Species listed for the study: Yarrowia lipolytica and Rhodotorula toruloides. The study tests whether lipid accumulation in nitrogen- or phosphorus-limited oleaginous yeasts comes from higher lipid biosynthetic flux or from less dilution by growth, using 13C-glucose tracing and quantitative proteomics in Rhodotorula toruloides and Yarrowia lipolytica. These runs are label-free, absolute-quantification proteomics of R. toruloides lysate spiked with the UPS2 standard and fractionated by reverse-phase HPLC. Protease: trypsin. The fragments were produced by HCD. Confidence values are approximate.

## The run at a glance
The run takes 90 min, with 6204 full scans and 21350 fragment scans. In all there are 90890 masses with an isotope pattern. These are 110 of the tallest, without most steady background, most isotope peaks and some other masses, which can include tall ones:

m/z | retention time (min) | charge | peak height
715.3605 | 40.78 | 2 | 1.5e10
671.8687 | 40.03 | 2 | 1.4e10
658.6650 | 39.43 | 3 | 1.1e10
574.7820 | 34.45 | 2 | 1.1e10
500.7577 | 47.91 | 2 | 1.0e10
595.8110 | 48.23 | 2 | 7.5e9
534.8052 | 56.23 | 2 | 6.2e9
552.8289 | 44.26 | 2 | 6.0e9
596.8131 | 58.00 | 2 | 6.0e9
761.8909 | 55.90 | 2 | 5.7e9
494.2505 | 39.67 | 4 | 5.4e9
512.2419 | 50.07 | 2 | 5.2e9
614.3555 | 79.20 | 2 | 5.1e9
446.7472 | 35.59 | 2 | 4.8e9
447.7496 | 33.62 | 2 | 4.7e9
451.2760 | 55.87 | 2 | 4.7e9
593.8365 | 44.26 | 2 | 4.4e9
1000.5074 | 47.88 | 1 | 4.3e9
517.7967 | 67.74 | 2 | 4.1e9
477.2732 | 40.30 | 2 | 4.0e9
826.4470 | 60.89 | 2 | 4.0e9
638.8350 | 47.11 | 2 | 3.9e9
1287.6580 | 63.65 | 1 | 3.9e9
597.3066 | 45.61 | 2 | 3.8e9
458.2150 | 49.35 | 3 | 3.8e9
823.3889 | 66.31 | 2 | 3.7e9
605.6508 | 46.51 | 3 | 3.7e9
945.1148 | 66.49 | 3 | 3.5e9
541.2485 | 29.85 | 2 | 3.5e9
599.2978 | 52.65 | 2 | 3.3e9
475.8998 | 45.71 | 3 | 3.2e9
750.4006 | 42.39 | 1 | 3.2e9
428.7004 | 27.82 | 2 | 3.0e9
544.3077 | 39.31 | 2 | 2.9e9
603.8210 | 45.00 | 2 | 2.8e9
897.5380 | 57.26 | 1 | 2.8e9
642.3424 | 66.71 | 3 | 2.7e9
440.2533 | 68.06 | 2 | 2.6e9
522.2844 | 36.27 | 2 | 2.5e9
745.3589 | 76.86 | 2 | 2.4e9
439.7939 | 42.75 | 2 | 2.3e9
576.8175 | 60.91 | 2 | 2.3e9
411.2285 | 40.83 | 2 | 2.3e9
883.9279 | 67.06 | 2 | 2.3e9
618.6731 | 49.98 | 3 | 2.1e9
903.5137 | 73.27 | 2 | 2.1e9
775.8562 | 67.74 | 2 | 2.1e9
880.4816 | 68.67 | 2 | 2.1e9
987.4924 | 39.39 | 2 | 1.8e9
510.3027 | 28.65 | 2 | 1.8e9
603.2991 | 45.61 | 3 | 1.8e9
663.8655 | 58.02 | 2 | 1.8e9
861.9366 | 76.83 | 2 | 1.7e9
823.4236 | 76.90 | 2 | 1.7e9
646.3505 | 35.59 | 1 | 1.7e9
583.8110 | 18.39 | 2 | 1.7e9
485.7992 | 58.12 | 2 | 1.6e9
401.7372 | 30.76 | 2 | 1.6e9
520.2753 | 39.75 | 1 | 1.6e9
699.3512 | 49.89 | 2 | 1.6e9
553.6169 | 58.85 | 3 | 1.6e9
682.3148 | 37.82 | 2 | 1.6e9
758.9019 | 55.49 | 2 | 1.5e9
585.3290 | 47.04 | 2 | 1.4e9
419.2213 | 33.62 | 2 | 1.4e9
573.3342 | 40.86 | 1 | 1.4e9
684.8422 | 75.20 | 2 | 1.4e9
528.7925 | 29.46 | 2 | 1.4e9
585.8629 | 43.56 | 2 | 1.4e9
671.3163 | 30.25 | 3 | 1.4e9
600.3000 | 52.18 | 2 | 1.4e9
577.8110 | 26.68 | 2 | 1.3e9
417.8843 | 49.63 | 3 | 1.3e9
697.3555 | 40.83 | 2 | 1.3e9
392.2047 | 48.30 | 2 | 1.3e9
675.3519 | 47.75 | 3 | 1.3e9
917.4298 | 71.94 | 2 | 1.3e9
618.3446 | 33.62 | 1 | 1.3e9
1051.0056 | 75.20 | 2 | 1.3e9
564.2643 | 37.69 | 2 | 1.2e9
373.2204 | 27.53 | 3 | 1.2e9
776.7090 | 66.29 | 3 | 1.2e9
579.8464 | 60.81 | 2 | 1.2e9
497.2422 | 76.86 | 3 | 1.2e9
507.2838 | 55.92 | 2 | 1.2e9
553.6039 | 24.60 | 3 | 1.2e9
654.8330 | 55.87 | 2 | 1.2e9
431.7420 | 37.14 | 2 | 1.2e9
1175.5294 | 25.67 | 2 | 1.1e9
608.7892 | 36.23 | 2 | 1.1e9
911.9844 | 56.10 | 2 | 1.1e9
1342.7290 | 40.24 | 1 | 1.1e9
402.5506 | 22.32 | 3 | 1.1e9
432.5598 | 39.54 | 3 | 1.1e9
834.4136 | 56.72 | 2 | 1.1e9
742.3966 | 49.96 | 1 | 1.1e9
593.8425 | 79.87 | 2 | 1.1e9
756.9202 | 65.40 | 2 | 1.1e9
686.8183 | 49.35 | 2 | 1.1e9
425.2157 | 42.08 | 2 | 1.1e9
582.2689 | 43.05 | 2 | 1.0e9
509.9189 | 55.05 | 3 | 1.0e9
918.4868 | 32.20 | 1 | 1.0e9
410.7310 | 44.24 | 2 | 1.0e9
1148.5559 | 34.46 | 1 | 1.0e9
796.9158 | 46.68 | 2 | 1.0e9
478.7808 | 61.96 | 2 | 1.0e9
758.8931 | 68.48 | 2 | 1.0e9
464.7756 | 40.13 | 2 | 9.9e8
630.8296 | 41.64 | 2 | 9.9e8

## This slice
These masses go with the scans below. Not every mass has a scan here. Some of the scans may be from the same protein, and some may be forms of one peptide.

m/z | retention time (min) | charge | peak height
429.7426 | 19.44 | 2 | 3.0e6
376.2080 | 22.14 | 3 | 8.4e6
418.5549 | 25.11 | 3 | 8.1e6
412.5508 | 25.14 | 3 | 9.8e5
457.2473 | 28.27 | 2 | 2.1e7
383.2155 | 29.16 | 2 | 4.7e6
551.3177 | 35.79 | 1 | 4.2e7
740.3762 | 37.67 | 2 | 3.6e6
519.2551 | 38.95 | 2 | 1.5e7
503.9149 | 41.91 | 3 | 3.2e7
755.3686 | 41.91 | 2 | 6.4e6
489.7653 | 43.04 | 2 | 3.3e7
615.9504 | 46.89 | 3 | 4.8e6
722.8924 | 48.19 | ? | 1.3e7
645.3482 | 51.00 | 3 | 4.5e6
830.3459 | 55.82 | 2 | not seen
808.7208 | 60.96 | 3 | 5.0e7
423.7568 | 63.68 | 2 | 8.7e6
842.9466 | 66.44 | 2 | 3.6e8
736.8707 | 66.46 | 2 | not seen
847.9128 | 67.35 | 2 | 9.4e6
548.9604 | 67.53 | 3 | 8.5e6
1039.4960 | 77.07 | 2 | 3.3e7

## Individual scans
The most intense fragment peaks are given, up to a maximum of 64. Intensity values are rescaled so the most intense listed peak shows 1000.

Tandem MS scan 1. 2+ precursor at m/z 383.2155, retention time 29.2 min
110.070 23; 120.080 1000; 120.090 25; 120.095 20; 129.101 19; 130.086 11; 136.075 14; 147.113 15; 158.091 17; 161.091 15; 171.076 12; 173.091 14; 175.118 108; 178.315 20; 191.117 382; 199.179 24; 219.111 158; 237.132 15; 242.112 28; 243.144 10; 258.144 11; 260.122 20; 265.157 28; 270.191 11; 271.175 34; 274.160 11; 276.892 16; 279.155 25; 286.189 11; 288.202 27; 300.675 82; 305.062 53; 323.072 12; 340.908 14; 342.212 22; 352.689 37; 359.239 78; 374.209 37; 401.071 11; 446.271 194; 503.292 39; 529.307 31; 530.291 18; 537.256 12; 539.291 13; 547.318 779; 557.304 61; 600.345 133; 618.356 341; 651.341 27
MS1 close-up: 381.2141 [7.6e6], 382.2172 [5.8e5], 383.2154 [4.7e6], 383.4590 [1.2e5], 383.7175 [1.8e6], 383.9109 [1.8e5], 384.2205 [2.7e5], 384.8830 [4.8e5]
What each peak is: 175.118: y1, 288.202: y2, 359.239: y3, 446.271: y4, 547.318: y5, 274.160: y5++, 618.356: y6, 219.111: b2, 158.091: y1-NH3, 270.191: y2-H2O, 271.175: y2-NH3, 342.212: y3-NH3, 529.307: y5-H2O, 530.291: y5-NH3, 265.157: y5-H2O++, 600.345: y6-H2O, 300.675: y6-H2O++, 191.117: a2, 374.209: precursor-H2O++, 173.091: internal AT, 242.112: internal ATS-H2O, 260.122: internal ATS, 120.080: immonium F
Interpretation: FATSAIR, probability 95%

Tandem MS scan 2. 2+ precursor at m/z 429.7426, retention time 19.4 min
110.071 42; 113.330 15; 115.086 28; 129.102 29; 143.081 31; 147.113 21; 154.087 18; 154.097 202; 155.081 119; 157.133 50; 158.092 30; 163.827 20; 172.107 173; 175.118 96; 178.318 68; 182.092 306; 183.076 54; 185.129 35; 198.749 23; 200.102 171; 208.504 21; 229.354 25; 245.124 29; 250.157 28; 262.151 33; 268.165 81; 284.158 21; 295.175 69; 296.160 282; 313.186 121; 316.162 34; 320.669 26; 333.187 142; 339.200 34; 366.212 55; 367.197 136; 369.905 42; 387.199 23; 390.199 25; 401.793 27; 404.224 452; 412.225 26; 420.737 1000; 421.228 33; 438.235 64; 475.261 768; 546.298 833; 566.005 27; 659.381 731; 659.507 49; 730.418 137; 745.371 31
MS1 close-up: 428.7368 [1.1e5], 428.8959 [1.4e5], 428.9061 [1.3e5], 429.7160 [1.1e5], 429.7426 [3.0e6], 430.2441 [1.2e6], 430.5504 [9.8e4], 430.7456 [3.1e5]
What each peak is: 175.118: y1, 262.151: y2, 333.187: y3, 404.224: y4, 475.261: y5, 546.298: y6, 659.381: y7, 730.418: y8, 200.102: b2, 313.186: b3, 158.092: y1-NH3, 245.124: y2-NH3, 316.162: y3-NH3, 387.199: y4-NH3, 182.092: b2-H2O, 183.076: b2-NH3, 295.175: b3-H2O, 296.160: b3-NH3, 366.212: b4-H2O, 367.197: b4-NH3, 438.235: b5-NH3, 172.107: a2, 420.737: precursor-H2O++, 421.228: precursor-NH3++, 115.086: internal AA-CO, 143.081: internal AA, 157.133: internal AL-CO, 185.129: internal AL
Interpretation: QALAAAASR, probability 99%

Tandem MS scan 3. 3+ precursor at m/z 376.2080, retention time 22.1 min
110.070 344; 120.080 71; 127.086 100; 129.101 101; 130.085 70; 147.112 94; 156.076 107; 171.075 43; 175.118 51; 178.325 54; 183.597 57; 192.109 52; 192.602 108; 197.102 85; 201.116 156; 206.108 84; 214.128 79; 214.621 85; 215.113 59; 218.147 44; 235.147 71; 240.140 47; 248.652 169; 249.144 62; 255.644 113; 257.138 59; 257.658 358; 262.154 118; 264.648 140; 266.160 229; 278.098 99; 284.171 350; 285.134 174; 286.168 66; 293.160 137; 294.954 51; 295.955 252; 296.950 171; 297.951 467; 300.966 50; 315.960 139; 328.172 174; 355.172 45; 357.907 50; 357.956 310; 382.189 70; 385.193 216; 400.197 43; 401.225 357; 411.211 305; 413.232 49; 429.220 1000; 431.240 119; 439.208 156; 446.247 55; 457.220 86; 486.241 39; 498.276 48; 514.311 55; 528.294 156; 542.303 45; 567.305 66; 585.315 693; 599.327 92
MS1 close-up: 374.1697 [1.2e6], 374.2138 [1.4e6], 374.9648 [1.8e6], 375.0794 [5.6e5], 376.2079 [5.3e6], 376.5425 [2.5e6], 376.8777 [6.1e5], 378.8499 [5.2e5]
What each peak is: 147.112: y1, 284.171: y2, 431.240: y3, 528.294: y4, 264.648: y4++, 585.315: y5, 293.160: y5++, 214.128: b2, 328.172: b3, 429.220: b4, 215.113: b4++, 542.303: b5, 599.327: b6, 129.101: y1-H2O, 130.085: y1-NH3, 266.160: y2-H2O, 413.232: y3-H2O, 197.102: b2-NH3, 156.076: b3-NH3++, 411.211: b4-H2O, 206.108: b4-H2O++, 401.225: a4, 514.311: a5, 257.138: internal FH-CO, 285.134: internal FH, 382.189: internal PFH, 439.208: internal GPFH, 110.070: immonium H, 120.080: immonium F
Interpretation: GRNTIGPFHK, probability 99%

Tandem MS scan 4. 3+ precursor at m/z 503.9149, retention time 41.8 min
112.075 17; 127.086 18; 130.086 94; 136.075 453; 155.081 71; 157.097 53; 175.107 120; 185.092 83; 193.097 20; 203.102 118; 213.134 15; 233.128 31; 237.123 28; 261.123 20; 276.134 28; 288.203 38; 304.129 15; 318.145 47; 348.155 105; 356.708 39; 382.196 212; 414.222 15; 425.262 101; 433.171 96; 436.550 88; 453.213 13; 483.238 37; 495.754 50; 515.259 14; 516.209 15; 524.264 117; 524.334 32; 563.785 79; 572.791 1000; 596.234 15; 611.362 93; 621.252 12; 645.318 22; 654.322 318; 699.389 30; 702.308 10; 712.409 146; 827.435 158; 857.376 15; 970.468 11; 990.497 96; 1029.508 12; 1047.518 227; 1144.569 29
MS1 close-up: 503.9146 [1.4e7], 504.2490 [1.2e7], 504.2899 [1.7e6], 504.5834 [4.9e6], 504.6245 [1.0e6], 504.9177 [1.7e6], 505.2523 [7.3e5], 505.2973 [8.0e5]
What each peak is: 288.203: y2, 425.262: y3, 213.134: y3++, 524.334: y4, 611.362: y5, 712.409: y6, 356.708: y6++, 827.435: y7, 414.222: y7++, 990.497: y8, 495.754: y8++, 1047.518: y9, 524.264: y9++, 1144.569: y10, 572.791: y10++, 382.196: y10+++, 654.322: y11++, 436.550: y11+++, 203.102: b2, 1029.508: y9-H2O, 515.259: y9-H2O++, 563.785: y10-H2O++, 645.318: y11-H2O++, 185.092: b2-H2O, 348.155: b3-H2O, 175.107: a2, 127.086: internal PG-CO, 155.081: internal PG, 233.128: internal YP-CO, 261.123: internal YP, 318.145: internal YPG, 433.171: internal PGYD, 621.252: internal PGYDTS, 136.075: immonium Y
Interpretation: TTYPGYDTSVHLR, probability 99%

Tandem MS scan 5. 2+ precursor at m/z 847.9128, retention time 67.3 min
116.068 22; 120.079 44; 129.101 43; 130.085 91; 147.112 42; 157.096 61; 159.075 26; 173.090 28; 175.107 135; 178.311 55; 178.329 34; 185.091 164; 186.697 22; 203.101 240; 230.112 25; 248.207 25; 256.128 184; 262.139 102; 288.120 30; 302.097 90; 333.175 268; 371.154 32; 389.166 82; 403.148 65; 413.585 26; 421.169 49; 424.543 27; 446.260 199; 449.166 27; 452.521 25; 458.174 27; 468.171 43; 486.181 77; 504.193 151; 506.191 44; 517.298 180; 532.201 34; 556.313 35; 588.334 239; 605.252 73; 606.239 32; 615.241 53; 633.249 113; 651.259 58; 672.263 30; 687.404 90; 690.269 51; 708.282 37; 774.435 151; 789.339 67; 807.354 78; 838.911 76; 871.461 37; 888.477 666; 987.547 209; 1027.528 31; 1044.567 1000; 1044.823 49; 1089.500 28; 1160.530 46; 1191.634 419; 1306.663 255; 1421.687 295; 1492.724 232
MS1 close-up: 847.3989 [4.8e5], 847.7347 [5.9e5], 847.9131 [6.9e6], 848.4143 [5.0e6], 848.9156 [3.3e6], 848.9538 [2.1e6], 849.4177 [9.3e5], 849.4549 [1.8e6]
What each peak is: 147.112: y1, 262.139: y2, 333.175: y3, 446.260: y4, 517.298: y5, 588.334: y6, 687.404: y7, 774.435: y8, 888.477: y9, 987.547: y10, 1044.567: y11, 1191.634: y12, 1306.663: y13, 1421.687: y14, 1492.724: y15, 203.101: b2, 389.166: b4, 504.193: b5, 651.259: b6, 708.282: b7, 807.354: b8, 129.101: y1-H2O, 130.085: y1-NH3, 185.091: b2-H2O, 256.128: b3-H2O, 371.154: b4-H2O, 486.181: b5-H2O, 633.249: b6-H2O, 690.269: b7-H2O, 789.339: b8-H2O, 1160.530: b12-H2O, 175.107: a2, 838.911: precursor-H2O++, 157.096: internal GV, 173.090: internal TA, 288.120: internal TAD, 302.097: internal ADD, 403.148: internal TADD, 449.166: internal ADDF, 120.079: immonium F
Interpretation: TTADDFGVNSVAALADK, probability 99%

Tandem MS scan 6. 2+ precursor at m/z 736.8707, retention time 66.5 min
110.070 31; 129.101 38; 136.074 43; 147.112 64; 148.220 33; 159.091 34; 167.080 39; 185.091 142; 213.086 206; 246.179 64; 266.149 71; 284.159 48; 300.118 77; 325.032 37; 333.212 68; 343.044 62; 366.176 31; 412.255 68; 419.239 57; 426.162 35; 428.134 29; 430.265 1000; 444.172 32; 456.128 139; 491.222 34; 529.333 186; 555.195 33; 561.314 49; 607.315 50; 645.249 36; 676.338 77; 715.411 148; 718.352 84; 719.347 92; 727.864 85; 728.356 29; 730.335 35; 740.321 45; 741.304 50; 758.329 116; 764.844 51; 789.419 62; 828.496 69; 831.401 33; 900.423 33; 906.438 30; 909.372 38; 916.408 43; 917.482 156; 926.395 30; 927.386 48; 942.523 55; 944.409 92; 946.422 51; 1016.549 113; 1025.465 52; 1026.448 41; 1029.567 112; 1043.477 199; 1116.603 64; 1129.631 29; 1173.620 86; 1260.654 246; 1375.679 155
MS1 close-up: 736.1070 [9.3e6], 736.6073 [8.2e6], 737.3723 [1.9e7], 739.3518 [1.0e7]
What each peak is: 147.112: y1, 246.179: y2, 333.212: y3, 430.265: y4, 529.333: y5, 715.411: y6, 828.496: y7, 1029.567: y9, 1116.603: y10, 1173.620: y11, 1260.654: y12, 1375.679: y13, 213.086: b2, 300.118: b3, 444.172: b5, 645.249: b7, 758.329: b8, 944.409: b9, 1043.477: b10, 129.101: y1-H2O, 412.255: y4-H2O, 426.162: b5-H2O, 740.321: b8-H2O, 741.304: b8-NH3, 926.395: b9-H2O, 927.386: b9-NH3, 1025.465: b10-H2O, 1026.448: b10-NH3, 185.091: a2, 730.335: a8, 916.408: a9, 727.864: precursor-H2O++, 728.356: precursor-NH3++, 266.149: internal VPS-H2O, 284.159: internal VPS, 159.091: immonium W
Interpretation: PDSGSSNLWVPSVK, probability 99%

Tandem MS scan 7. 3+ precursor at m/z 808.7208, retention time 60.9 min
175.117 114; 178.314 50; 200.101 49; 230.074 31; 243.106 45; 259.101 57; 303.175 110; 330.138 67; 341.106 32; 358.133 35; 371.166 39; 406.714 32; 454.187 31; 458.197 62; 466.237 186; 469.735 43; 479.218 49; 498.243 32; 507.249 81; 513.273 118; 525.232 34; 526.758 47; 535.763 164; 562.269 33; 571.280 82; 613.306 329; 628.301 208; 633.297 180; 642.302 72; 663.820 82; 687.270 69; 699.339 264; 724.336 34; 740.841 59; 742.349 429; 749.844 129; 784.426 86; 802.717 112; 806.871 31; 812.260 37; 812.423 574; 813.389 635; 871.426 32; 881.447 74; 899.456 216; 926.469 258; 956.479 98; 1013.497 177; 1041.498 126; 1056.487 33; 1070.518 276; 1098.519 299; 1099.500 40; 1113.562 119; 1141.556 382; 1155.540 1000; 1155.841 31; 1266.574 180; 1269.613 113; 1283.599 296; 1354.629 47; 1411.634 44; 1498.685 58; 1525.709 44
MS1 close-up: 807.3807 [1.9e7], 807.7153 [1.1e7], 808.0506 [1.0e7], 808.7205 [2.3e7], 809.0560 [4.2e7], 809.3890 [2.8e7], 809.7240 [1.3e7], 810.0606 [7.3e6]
What each peak is: 175.117: y1, 303.175: y2, 466.237: y3, 613.306: y4, 742.349: y5, 813.389: y6, 926.469: y7, 1041.498: y8, 1098.519: y9, 1155.540: y10, 1283.599: y11, 642.302: y11++, 1354.629: y12, 1525.709: y15, 806.871: y16++, 513.273: b4, 628.301: b5, 699.339: b6, 812.423: b7, 406.714: b7++, 899.456: b8, 956.479: b9, 1013.497: b10, 507.249: b10++, 1070.518: b11, 535.763: b11++, 1141.556: b12, 571.280: b12++, 1269.613: b13, 663.820: b14++, 1498.685: b16, 749.844: b16++, 724.336: y5-H2O, 1266.574: y11-NH3, 633.297: y11-H2O++, 881.447: b8-H2O, 469.735: b9-H2O++, 498.243: b10-H2O++, 526.758: b11-H2O++, 562.269: b12-H2O++, 740.841: b16-H2O++, 784.426: a7, 1113.562: a12, 802.717: precursor-H2O+++, 200.101: internal AQ, 230.074: internal GGD, 243.106: internal QGG, 259.101: internal SGGG, 358.133: internal QGGD
Interpretation: NREIDALSGGGAQGGDLAEFYQR, probability 99%

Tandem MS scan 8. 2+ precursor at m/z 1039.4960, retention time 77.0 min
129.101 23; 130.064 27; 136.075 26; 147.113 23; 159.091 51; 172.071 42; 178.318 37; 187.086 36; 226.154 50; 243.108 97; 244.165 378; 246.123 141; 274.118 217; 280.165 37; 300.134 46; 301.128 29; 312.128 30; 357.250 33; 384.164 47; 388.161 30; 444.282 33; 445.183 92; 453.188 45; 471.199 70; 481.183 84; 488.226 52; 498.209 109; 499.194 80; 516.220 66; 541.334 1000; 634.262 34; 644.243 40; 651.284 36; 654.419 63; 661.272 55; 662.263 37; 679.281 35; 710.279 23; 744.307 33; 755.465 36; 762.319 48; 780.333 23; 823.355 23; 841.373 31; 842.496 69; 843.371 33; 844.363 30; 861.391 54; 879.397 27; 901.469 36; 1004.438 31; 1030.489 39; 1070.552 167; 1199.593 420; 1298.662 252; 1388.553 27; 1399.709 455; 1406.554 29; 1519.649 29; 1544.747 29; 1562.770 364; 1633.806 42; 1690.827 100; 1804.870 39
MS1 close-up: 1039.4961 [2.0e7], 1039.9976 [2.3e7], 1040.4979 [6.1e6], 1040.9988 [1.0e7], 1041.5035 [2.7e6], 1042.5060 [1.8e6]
What each peak is: 147.113: y1, 244.165: y2, 357.250: y3, 444.282: y4, 541.334: y5, 654.419: y6, 755.465: y7, 842.496: y8, 1070.552: y9, 1199.593: y10, 1298.662: y11, 1399.709: y12, 1562.770: y13, 1633.806: y14, 1690.827: y15, 1804.870: y16, 274.118: b2, 388.161: b3, 445.183: b4, 516.220: b5, 679.281: b6, 780.333: b7, 879.397: b8, 129.101: y1-H2O, 226.154: y2-H2O, 498.209: b5-H2O, 499.194: b5-NH3, 661.272: b6-H2O, 762.319: b7-H2O, 861.391: b8-H2O, 1406.554: b12-H2O, 1519.649: b13-H2O, 246.123: a2, 488.226: a5, 651.284: a6, 1030.489: precursor-H2O++, 172.071: internal NG, 243.108: internal NGA, 301.128: internal WN, 136.075: immonium Y, 159.091: immonium W
Interpretation: SWNGAYTVEC(nem)STIPSLPK, probability 99%

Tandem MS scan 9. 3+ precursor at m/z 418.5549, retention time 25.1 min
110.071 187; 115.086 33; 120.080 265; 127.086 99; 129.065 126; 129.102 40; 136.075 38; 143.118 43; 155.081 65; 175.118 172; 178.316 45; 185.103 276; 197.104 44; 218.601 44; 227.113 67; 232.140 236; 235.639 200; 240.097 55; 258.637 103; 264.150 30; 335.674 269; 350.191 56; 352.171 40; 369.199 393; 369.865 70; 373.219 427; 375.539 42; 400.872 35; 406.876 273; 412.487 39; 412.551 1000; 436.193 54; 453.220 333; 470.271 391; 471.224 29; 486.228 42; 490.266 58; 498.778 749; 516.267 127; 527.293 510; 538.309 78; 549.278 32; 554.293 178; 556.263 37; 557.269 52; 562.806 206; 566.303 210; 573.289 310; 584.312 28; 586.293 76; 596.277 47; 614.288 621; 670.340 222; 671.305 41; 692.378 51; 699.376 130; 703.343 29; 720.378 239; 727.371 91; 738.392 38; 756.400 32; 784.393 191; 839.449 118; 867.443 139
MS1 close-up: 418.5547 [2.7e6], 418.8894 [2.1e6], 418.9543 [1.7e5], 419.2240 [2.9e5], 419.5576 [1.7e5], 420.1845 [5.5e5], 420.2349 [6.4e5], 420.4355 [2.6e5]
What each peak is: 175.118: y1, 232.140: y2, 369.199: y3, 185.103: y3++, 516.267: y4, 258.637: y4++, 573.289: y5, 670.340: y6, 335.674: y6++, 470.271: y8++, 498.778: y9++, 562.806: y10++, 375.539: y10+++, 584.312: b5, 738.392: b7, 352.171: y3-NH3, 556.263: y5-NH3, 490.266: y9-NH3++, 554.293: y10-NH3++, 240.097: b2-H2O, 453.220: b4-H2O, 227.113: b4-H2O++, 566.303: b5-H2O, 720.378: b7-H2O, 867.443: b8-H2O, 412.551: precursor-H2O+++, 127.086: internal PG-CO, 155.081: internal PG, 110.071: immonium H, 120.080: immonium F
Interpretation: EQGRLPGFHGR, probability 99%

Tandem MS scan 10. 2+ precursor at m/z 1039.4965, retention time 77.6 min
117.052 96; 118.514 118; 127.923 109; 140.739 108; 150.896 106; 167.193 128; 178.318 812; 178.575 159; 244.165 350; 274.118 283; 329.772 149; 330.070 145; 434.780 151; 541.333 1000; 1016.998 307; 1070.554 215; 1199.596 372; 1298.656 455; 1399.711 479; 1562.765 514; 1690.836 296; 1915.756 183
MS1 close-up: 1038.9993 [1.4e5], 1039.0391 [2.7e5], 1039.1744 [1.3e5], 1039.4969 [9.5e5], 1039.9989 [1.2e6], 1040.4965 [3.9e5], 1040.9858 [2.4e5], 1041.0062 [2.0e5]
The same precursor as scan 8. Recurring here: that scan's y2, y5, y9, y10, y11, y12, y13 and y15.
What each peak is: 244.165: y2, 541.333: y5, 1070.554: y9, 1199.596: y10, 1298.656: y11, 1399.711: y12, 1562.765: y13, 1690.836: y15, 274.118: b2
Interpretation: SWNGAYTVEC(nem)STIPSLPK, probability 99%

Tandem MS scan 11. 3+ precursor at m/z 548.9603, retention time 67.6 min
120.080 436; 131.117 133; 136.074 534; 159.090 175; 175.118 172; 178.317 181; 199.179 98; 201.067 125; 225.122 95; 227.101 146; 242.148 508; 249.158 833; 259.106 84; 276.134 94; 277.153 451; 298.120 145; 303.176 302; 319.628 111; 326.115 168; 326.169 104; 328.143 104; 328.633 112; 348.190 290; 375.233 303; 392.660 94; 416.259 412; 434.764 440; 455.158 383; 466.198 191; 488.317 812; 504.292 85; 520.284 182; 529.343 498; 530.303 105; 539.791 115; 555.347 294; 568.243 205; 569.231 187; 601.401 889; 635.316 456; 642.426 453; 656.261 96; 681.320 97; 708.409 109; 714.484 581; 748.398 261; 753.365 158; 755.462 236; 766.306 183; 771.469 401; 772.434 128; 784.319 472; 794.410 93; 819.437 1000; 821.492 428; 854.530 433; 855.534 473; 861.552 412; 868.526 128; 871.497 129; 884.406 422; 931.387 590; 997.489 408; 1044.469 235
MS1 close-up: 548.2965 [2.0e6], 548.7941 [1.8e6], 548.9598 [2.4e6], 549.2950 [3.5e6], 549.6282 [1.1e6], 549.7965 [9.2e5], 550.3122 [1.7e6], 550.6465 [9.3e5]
What each peak is: 175.118: y1, 375.233: y3, 488.317: y4, 601.401: y5, 714.484: y6, 861.552: y7, 569.231: b5, 656.261: b6, 328.633: b6++, 784.319: b7, 392.660: b7++, 931.387: b8, 466.198: b8++, 1044.469: b9, 319.628: b6-H2O++, 766.306: b7-H2O, 120.080: immonium F
Interpretation: THSENSQFLIISLR, probability 99%
Likely co-fragmented peptide: YLAISMLER/2 at m/z 548.30, with 277.153: b2, 348.190: b3, 635.316: y5, 748.398: y6, 819.437: y7

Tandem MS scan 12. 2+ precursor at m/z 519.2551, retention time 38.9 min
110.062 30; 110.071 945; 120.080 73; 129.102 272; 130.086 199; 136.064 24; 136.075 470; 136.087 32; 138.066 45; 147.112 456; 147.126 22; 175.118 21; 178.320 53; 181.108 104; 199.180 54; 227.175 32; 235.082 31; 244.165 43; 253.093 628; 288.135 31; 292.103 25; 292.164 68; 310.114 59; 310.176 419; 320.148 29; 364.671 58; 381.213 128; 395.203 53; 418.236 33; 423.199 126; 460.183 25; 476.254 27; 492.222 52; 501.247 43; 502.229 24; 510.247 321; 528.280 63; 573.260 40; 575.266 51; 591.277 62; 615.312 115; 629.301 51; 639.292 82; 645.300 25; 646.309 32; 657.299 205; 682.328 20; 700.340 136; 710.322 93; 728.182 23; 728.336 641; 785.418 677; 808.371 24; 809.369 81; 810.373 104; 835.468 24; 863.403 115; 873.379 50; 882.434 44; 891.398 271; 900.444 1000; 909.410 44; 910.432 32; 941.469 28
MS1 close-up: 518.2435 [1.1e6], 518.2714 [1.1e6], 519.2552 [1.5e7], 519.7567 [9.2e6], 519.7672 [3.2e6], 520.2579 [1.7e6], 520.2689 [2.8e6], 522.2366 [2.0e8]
What each peak is: 147.112: y1, 310.176: y2, 381.213: y3, 528.280: y4, 615.312: y5, 785.418: y7, 900.444: y8, 253.093: b2, 310.114: b3, 423.199: b4, 657.299: b6, 728.336: b7, 364.671: b7++, 891.398: b8, 129.102: y1-H2O, 130.086: y1-NH3, 292.164: y2-H2O, 882.434: y8-H2O, 235.082: b2-H2O, 292.103: b3-H2O, 492.222: b5-H2O, 639.292: b6-H2O, 320.148: b6-H2O++, 710.322: b7-H2O, 873.379: b8-H2O, 395.203: a4, 629.301: a6, 700.340: a7, 863.403: a8, 510.247: precursor-H2O++, 110.071: immonium H, 120.080: immonium F, 136.075: immonium Y
Interpretation: HDGLSFAYK, probability 99%

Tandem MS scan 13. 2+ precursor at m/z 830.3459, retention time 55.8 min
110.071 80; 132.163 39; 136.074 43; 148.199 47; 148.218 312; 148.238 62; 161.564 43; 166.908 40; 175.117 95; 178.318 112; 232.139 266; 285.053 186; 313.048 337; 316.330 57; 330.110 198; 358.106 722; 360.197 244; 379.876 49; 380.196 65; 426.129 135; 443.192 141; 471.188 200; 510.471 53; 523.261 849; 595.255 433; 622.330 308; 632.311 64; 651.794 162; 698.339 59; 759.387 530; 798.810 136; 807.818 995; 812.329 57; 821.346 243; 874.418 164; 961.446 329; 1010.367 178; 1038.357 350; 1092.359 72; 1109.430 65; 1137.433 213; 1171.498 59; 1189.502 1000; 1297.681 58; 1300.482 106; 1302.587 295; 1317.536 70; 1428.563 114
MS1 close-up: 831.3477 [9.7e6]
What each peak is: 175.117: y1, 232.139: y2, 360.197: y3, 523.261: y4, 622.330: y5, 759.387: y6, 380.196: y6++, 874.418: y7, 961.446: y8, 1189.502: y9, 595.255: y9++, 1302.587: y10, 651.794: y10++, 358.106: b2, 471.188: b3, 1038.357: b7, 1137.433: b8, 1300.482: b9, 1428.563: b10, 1171.498: y9-H2O, 330.110: a2, 443.192: a3, 1010.367: a7, 1109.430: a8, 821.346: precursor-H2O++, 110.071: immonium H, 136.074: immonium Y
Interpretation: C(nem)EIC(nem)SDHVYQGR, probability 99%

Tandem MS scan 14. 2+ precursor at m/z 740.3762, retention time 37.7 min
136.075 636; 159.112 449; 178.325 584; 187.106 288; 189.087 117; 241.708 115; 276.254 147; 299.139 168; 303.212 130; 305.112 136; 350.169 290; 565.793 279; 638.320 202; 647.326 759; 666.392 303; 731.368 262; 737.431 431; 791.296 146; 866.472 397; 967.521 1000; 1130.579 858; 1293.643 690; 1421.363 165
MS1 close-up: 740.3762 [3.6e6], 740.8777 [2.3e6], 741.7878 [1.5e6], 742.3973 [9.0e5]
What each peak is: 303.212: y2, 666.392: y5, 737.431: y6, 866.472: y7, 967.521: y8, 1130.579: y9, 565.793: y9++, 1293.643: y10, 647.326: y10++, 187.106: b2, 350.169: b3, 638.320: y10-H2O++, 159.112: a2, 731.368: precursor-H2O++, 136.075: immonium Y
Interpretation: SVYYTEASYIRK, probability 99%

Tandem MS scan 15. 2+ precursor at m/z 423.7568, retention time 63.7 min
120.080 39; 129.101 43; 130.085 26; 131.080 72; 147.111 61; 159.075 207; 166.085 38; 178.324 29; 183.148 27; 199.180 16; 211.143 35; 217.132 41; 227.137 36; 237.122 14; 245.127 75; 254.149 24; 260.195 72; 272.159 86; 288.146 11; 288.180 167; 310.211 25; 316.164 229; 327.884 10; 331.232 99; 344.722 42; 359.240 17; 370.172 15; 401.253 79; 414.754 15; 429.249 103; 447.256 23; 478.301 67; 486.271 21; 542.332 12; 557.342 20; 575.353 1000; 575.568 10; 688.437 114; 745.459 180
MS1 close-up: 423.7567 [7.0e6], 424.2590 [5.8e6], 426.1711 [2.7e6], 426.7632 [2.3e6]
What each peak is: 147.111: y1, 260.195: y2, 331.232: y3, 478.301: y4, 575.353: y5, 288.180: y5++, 688.437: y6, 344.722: y6++, 745.459: y7, 159.075: b2, 272.159: b3, 129.101: y1-H2O, 130.085: y1-NH3, 254.149: b3-H2O, 131.080: a2, 414.754: precursor-H2O++, 183.148: internal LP-CO, 211.143: internal LP, 217.132: internal PF-CO, 245.127: internal PF, 316.164: internal PFA, 429.249: internal LPFA, 120.080: immonium F
Interpretation: TGLPFALK, probability 99%

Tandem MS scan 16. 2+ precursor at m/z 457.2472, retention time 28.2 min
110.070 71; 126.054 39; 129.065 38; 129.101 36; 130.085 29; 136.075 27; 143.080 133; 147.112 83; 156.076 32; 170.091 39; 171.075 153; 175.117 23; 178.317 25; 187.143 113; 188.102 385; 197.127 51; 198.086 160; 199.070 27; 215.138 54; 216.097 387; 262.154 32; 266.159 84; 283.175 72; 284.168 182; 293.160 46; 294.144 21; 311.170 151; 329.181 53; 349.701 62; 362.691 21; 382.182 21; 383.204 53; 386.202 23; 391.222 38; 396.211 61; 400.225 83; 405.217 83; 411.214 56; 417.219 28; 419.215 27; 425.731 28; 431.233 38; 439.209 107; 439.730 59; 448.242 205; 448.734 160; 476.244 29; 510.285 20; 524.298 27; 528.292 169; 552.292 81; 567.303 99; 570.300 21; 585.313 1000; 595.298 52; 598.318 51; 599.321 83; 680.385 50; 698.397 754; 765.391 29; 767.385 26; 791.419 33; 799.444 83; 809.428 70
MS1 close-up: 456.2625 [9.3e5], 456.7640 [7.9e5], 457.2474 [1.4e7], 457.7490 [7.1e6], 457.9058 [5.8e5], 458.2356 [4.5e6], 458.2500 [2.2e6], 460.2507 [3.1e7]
Relative to scan 3, this peptide measures about 213.12 Da lighter. Recurring here: scan 3's y1, y2, y4, y5 and y5++. Moved by the same mass: that scan's b4 to 216.097 (b2 here), b5 to 329.181 (b3 here), b6 to 386.202 (b4 here).
What each peak is: 147.112: y1, 284.168: y2, 528.292: y4, 585.313: y5, 293.160: y5++, 698.397: y6, 349.701: y6++, 799.444: y7, 400.225: y7++, 216.097: b2, 329.181: b3, 386.202: b4, 767.385: b7, 129.101: y1-H2O, 130.085: y1-NH3, 266.159: y2-H2O, 510.285: y4-H2O, 391.222: y7-H2O++, 198.086: b2-H2O, 199.070: b2-NH3, 311.170: b3-H2O, 188.102: a2, 448.242: precursor-H2O++, 448.734: precursor-NH3++, 187.143: internal TI-CO, 197.127: internal TI-H2O, 215.138: internal TI, 439.209: internal GPFH, 110.070: immonium H
Interpretation: NTIGPFHK, probability 99%

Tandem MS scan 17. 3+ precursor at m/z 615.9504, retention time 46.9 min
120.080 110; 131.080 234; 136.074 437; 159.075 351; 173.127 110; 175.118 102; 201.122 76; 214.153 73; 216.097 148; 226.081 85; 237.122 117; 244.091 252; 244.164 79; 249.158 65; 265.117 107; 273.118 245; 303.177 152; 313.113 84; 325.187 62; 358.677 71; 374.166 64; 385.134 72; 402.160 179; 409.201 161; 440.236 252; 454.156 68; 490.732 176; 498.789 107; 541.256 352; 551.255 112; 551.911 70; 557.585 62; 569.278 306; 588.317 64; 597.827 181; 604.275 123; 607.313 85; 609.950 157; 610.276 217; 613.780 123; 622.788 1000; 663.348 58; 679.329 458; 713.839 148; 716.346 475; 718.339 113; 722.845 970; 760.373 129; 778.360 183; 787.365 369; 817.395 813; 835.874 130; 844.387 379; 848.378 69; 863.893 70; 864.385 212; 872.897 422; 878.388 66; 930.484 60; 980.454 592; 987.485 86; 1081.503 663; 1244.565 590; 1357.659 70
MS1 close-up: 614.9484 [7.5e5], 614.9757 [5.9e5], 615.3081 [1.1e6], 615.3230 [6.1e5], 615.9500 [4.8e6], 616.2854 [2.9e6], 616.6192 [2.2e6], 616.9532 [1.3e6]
What each peak is: 175.118: y1, 303.177: y2, 440.236: y3, 569.278: y4, 716.346: y5, 358.677: y5++, 817.395: y6, 409.201: y6++, 980.454: y7, 490.732: y7++, 1081.503: y8, 541.256: y8++, 1244.565: y9, 622.788: y9++, 1357.659: y10, 679.329: y10++, 722.845: y11++, 787.365: y12++, 844.387: y13++, 872.897: y14++, 159.075: b2, 273.118: b3, 402.160: b4, 613.780: y9-H2O++, 713.839: y11-H2O++, 778.360: y12-H2O++, 835.874: y13-NH3++, 863.893: y14-H2O++, 864.385: y14-NH3++, 385.134: b4-NH3, 848.378: b8-H2O, 131.080: a2, 374.166: a4, 609.950: precursor-H2O+++, 610.276: precursor-NH3+++, 173.127: internal SI-CO, 201.122: internal SI, 216.097: internal NE-CO, 226.081: internal NE-H2O, 237.122: internal YT-CO, 244.091: internal NE, 265.117: internal YT, 120.080: immonium F, 136.074: immonium Y
Interpretation: TGNESIYTYTFEHQR, probability 99%

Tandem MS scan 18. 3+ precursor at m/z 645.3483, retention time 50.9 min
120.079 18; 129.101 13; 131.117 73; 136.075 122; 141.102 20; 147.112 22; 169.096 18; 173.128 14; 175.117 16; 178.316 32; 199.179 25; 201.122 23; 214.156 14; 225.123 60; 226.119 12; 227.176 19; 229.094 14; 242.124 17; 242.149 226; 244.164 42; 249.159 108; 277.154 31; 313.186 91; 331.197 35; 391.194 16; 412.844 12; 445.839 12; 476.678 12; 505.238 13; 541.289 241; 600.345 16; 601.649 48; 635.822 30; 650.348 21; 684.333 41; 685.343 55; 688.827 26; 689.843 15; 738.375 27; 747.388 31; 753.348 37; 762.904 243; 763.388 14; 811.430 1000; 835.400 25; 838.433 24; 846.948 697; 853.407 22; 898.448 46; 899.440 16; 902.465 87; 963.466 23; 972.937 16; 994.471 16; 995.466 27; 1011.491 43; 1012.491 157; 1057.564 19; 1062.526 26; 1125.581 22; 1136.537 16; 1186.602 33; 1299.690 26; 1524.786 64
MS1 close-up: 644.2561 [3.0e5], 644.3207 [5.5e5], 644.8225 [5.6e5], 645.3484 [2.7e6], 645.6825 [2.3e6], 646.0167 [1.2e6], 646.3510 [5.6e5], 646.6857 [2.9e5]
What each peak is: 147.112: y1, 1057.564: y9, 1186.602: y10, 1299.690: y11, 650.348: y11++, 1524.786: y13, 762.904: y13++, 811.430: y14++, 541.289: y14+++, 846.948: y15++, 242.149: b2, 313.186: b3, 129.101: y1-H2O, 838.433: y15-NH3++, 902.465: y16-NH3++, 225.123: b2-NH3, 214.156: a2, 141.102: internal AP-CO, 169.096: internal AP, 226.119: internal PQ
Interpretation: LQAPPQLEEATRPNLEK, probability 99%

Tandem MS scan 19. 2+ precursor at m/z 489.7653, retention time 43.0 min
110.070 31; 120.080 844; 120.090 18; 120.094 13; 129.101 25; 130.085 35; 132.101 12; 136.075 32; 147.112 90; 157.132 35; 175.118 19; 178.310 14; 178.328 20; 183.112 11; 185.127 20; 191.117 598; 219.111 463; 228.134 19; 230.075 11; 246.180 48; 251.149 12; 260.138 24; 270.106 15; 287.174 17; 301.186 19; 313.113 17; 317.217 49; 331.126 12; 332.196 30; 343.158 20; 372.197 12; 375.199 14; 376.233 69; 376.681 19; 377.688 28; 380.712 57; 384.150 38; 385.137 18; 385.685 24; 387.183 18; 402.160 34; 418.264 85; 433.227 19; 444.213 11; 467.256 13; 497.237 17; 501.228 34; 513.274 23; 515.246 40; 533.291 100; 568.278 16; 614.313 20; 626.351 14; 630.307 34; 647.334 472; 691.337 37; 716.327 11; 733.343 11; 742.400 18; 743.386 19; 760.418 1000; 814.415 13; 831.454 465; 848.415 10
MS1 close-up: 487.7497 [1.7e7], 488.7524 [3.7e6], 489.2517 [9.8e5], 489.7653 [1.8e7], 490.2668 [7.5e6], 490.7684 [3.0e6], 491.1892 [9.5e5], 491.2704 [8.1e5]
What each peak is: 147.112: y1, 246.180: y2, 317.217: y3, 418.264: y4, 533.291: y5, 647.334: y6, 760.418: y7, 380.712: y7++, 831.454: y8, 219.111: b2, 332.196: b3, 733.343: b7, 129.101: y1-H2O, 130.085: y1-NH3, 630.307: y6-NH3, 742.400: y7-H2O, 743.386: y7-NH3, 372.197: y7-NH3++, 716.327: b7-NH3, 191.117: a2, 157.132: internal AL-CO, 185.127: internal AL, 228.134: internal LN, 230.075: internal ND, 313.113: internal NDT-H2O, 331.126: internal NDT, 343.158: internal LND, 387.183: internal DTAV, 402.160: internal NDTA, 120.080: immonium F
Interpretation: FALNDTAVK, probability 99%

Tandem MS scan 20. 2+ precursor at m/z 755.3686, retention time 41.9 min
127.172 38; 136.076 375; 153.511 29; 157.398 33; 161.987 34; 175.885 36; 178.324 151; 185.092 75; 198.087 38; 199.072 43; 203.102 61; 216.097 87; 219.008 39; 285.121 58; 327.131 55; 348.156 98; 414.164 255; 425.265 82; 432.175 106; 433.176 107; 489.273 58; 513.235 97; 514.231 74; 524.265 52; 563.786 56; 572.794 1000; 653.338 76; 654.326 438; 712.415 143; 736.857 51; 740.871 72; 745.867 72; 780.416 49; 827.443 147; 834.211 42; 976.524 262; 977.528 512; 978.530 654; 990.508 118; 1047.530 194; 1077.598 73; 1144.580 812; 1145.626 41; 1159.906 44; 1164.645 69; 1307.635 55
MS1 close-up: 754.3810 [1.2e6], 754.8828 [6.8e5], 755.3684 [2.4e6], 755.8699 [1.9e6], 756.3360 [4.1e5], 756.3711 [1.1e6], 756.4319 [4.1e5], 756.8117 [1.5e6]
Same neutral mass as scan 4, in a different charge state and at about the same time. Recurring here: scan 4's y6, y7, y8, y9, y9++, y10, y10++ and y11++.
What each peak is: 425.265: y3, 712.415: y6, 827.443: y7, 990.508: y8, 1047.530: y9, 524.265: y9++, 1144.580: y10, 572.794: y10++, 1307.635: y11, 654.326: y11++, 203.102: b2, 563.786: y10-H2O++, 185.092: b2-H2O, 348.156: b3-H2O, 433.176: internal PGYD, 136.076: immonium Y
Interpretation: TTYPGYDTSVHLR, probability 99%

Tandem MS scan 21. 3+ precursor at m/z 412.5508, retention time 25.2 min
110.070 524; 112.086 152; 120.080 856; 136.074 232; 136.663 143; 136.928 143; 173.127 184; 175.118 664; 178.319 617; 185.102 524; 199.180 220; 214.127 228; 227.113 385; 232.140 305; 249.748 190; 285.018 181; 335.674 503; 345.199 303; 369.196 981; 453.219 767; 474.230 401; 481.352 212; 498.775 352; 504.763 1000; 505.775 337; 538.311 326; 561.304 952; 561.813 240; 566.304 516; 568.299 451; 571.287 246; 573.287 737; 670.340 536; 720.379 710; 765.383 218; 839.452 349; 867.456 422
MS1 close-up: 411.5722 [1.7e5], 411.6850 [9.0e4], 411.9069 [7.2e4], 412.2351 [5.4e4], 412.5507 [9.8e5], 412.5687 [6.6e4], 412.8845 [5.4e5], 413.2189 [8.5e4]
Against scan 9, the neutral mass is about 18.01 Da lighter. The peaks in common include that scan's y1, y2, y3, y3++, y5, y6, y6++ and y9++. Moved by the same mass: scan 9's b5 to 566.304, b7 to 720.379.
What each peak is: 175.118: y1, 232.140: y2, 369.196: y3, 185.102: y3++, 573.287: y5, 670.340: y6, 335.674: y6++, 498.775: y9++, 453.219: b4, 227.113: b4++, 566.304: b5, 720.379: b7, 867.456: b8, 214.127: y2-H2O, 538.311: a5, 839.452: a8, 110.070: immonium H, 112.086: immonium R-NH3, 120.080: immonium F
Interpretation: (pyro)-EQGRLPGFHGR, probability 75%

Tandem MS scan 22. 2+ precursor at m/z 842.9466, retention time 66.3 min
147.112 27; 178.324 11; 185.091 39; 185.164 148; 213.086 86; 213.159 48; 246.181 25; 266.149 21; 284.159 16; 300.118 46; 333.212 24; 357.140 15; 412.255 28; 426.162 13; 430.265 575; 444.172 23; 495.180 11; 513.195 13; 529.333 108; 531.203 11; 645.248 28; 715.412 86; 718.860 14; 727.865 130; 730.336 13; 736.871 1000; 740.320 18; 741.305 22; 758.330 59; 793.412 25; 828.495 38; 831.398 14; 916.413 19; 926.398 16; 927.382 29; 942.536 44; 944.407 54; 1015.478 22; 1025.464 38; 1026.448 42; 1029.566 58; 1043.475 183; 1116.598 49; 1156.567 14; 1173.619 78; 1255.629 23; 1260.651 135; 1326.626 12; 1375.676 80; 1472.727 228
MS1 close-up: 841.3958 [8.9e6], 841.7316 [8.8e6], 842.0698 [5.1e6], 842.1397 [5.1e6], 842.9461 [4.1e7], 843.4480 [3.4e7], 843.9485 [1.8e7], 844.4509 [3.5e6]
Relative to scan 6, this peptide measures about 212.15 Da heavier. The peaks in common include that scan's y5, y6, y7, y9, y10, y11, y12 and y13. Moved by the same mass: that scan's b9 to 1156.567 (b11 here), b10 to 1255.629 (b12 here).
What each peak is: 147.112: y1, 246.181: y2, 333.212: y3, 430.265: y4, 529.333: y5, 715.412: y6, 828.495: y7, 942.536: y8, 1029.566: y9, 1116.598: y10, 1173.619: y11, 1260.651: y12, 1375.676: y13, 1472.727: y14, 736.871: y14++, 793.412: y15++, 213.159: b2, 1156.567: b11, 1255.629: b12, 412.255: y4-H2O, 727.865: y14-H2O++, 185.164: a2, 185.091: internal PS, 213.086: internal PD, 266.149: internal VPS-H2O, 284.159: internal VPS, 300.118: internal PDS, 357.140: internal PDSG, 444.172: internal PDSGS, 531.203: internal PDSGSS
Interpretation: VIPDSGSSNLWVPSVK, probability 99%

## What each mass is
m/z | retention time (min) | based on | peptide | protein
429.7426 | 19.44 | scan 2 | QALAAAASR | Structural maintenance of chromosomes protein 4 (A0A0K3CPZ1)
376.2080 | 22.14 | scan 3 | GRNTIGPFHK | Structural maintenance of chromosomes protein 4 (A0A0K3CPZ1)
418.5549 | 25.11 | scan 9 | EQGRLPGFHGR | Structural maintenance of chromosomes protein 4 (A0A0K3CPZ1)
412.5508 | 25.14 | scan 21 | (pyro)-EQGRLPGFHGR (uncertain) | Structural maintenance of chromosomes protein 4 (A0A0K3CPZ1), if the peptide is right
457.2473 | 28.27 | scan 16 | NTIGPFHK | Structural maintenance of chromosomes protein 4 (A0A0K3CPZ1)
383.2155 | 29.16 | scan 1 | FATSAIR | Vacuolar protein sorting-associated protein (A0A2T0AFZ5)
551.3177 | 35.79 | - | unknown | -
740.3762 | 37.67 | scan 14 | SVYYTEASYIRK | Alpha/Beta hydrolase fold (A0A0K3CM98)
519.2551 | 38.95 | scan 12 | HDGLSFAYK | Alpha/Beta hydrolase fold (A0A0K3CM98)
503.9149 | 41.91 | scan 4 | TTYPGYDTSVHLR | Vacuolar protein sorting-associated protein (A0A2T0AFZ5)
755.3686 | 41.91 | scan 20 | TTYPGYDTSVHLR | Vacuolar protein sorting-associated protein (A0A2T0AFZ5)
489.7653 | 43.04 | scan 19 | FALNDTAVK | Vacuolar protein sorting-associated protein (A0A2T0AFZ5)
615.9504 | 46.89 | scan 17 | TGNESIYTYTFEHQR | NEDD8-activating enzyme E1 catalytic subunit (A0A0K3C7L6)
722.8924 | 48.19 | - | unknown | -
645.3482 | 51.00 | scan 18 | LQAPPQLEEATRPNLEK | NEDD8-activating enzyme E1 catalytic subunit (A0A0K3C7L6)
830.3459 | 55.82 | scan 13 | C(nem)EIC(nem)SDHVYQGR | BY PROTMAP: gi|647398855|emb|CDR43090.1| RHTO0S07e08196g1_1 [Rhodosporidium toruloides] (A0A0K3CHQ9)
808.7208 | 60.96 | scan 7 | NREIDALSGGGAQGGDLAEFYQR | BY PROTMAP: gi|647398855|emb|CDR43090.1| RHTO0S07e08196g1_1 [Rhodosporidium toruloides] (A0A0K3CHQ9)
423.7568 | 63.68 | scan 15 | TGLPFALK | Vacuolar protein sorting-associated protein (A0A2T0AFZ5)
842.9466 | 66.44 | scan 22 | VIPDSGSSNLWVPSVK | Aspartyl proteinase (A0A2T0A1H4)
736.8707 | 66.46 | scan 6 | PDSGSSNLWVPSVK | Aspartyl proteinase (A0A2T0A1H4)
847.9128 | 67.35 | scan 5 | TTADDFGVNSVAALADK | Aspartyl proteinase (A0A2T0A1H4)
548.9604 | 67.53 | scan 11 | THSENSQFLIISLR | Structural maintenance of chromosomes protein 4 (A0A0K3CPZ1)
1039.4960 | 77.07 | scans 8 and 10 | SWNGAYTVEC(nem)STIPSLPK | Aspartyl proteinase (A0A2T0A1H4)

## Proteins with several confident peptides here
- Scans 1, 4, 15, 19 and 20: 4 peptides of Vacuolar protein sorting-associated protein (AAT19DRAFT_12350, A0A2T0AFZ5). These scans cover residues 333-339, 1210-1222, 1510-1518 and 2290-2297 of its 3211 residues.
- Scans 2, 3, 9, 11 and 16: 5 peptides of Structural maintenance of chromosomes protein 4 (FGENESH: predicted gene_9.458, A0A0K3CPZ1). These scans cover residues 36-44, 420-429, 992-1002 and 1639-1652 of its 1719 residues. Scan 21 may belong here too.
- Scans 5, 6, 8, 10 and 22: 4 peptides of Aspartyl proteinase (AAT19DRAFT_9950, A0A2T0A1H4). These scans cover residues 33-49, 118-133 and 327-344 of its 413 residues.
- Scans 7 and 13: 2 peptides of BY PROTMAP: gi|647398855|emb|CDR43090.1| RHTO0S07e08196g1_1 [Rhodosporidium toruloides] (FGENESH: predicted gene_7.271, A0A0K3CHQ9). These scans cover residues 73-95 and 440-451 of its 533 residues.
- Scans 12 and 14: 2 peptides of Alpha/Beta hydrolase fold (FGENESH: predicted gene_7.527, A0A0K3CM98). These scans cover residues 12-20 and 238-249 of its 304 residues.
- Scans 17 and 18: 2 peptides of NEDD8-activating enzyme E1 catalytic subunit (FGENESH: predicted gene_1.513, A0A0K3C7L6). These scans cover residues 313-327 and 378-394 of its 426 residues.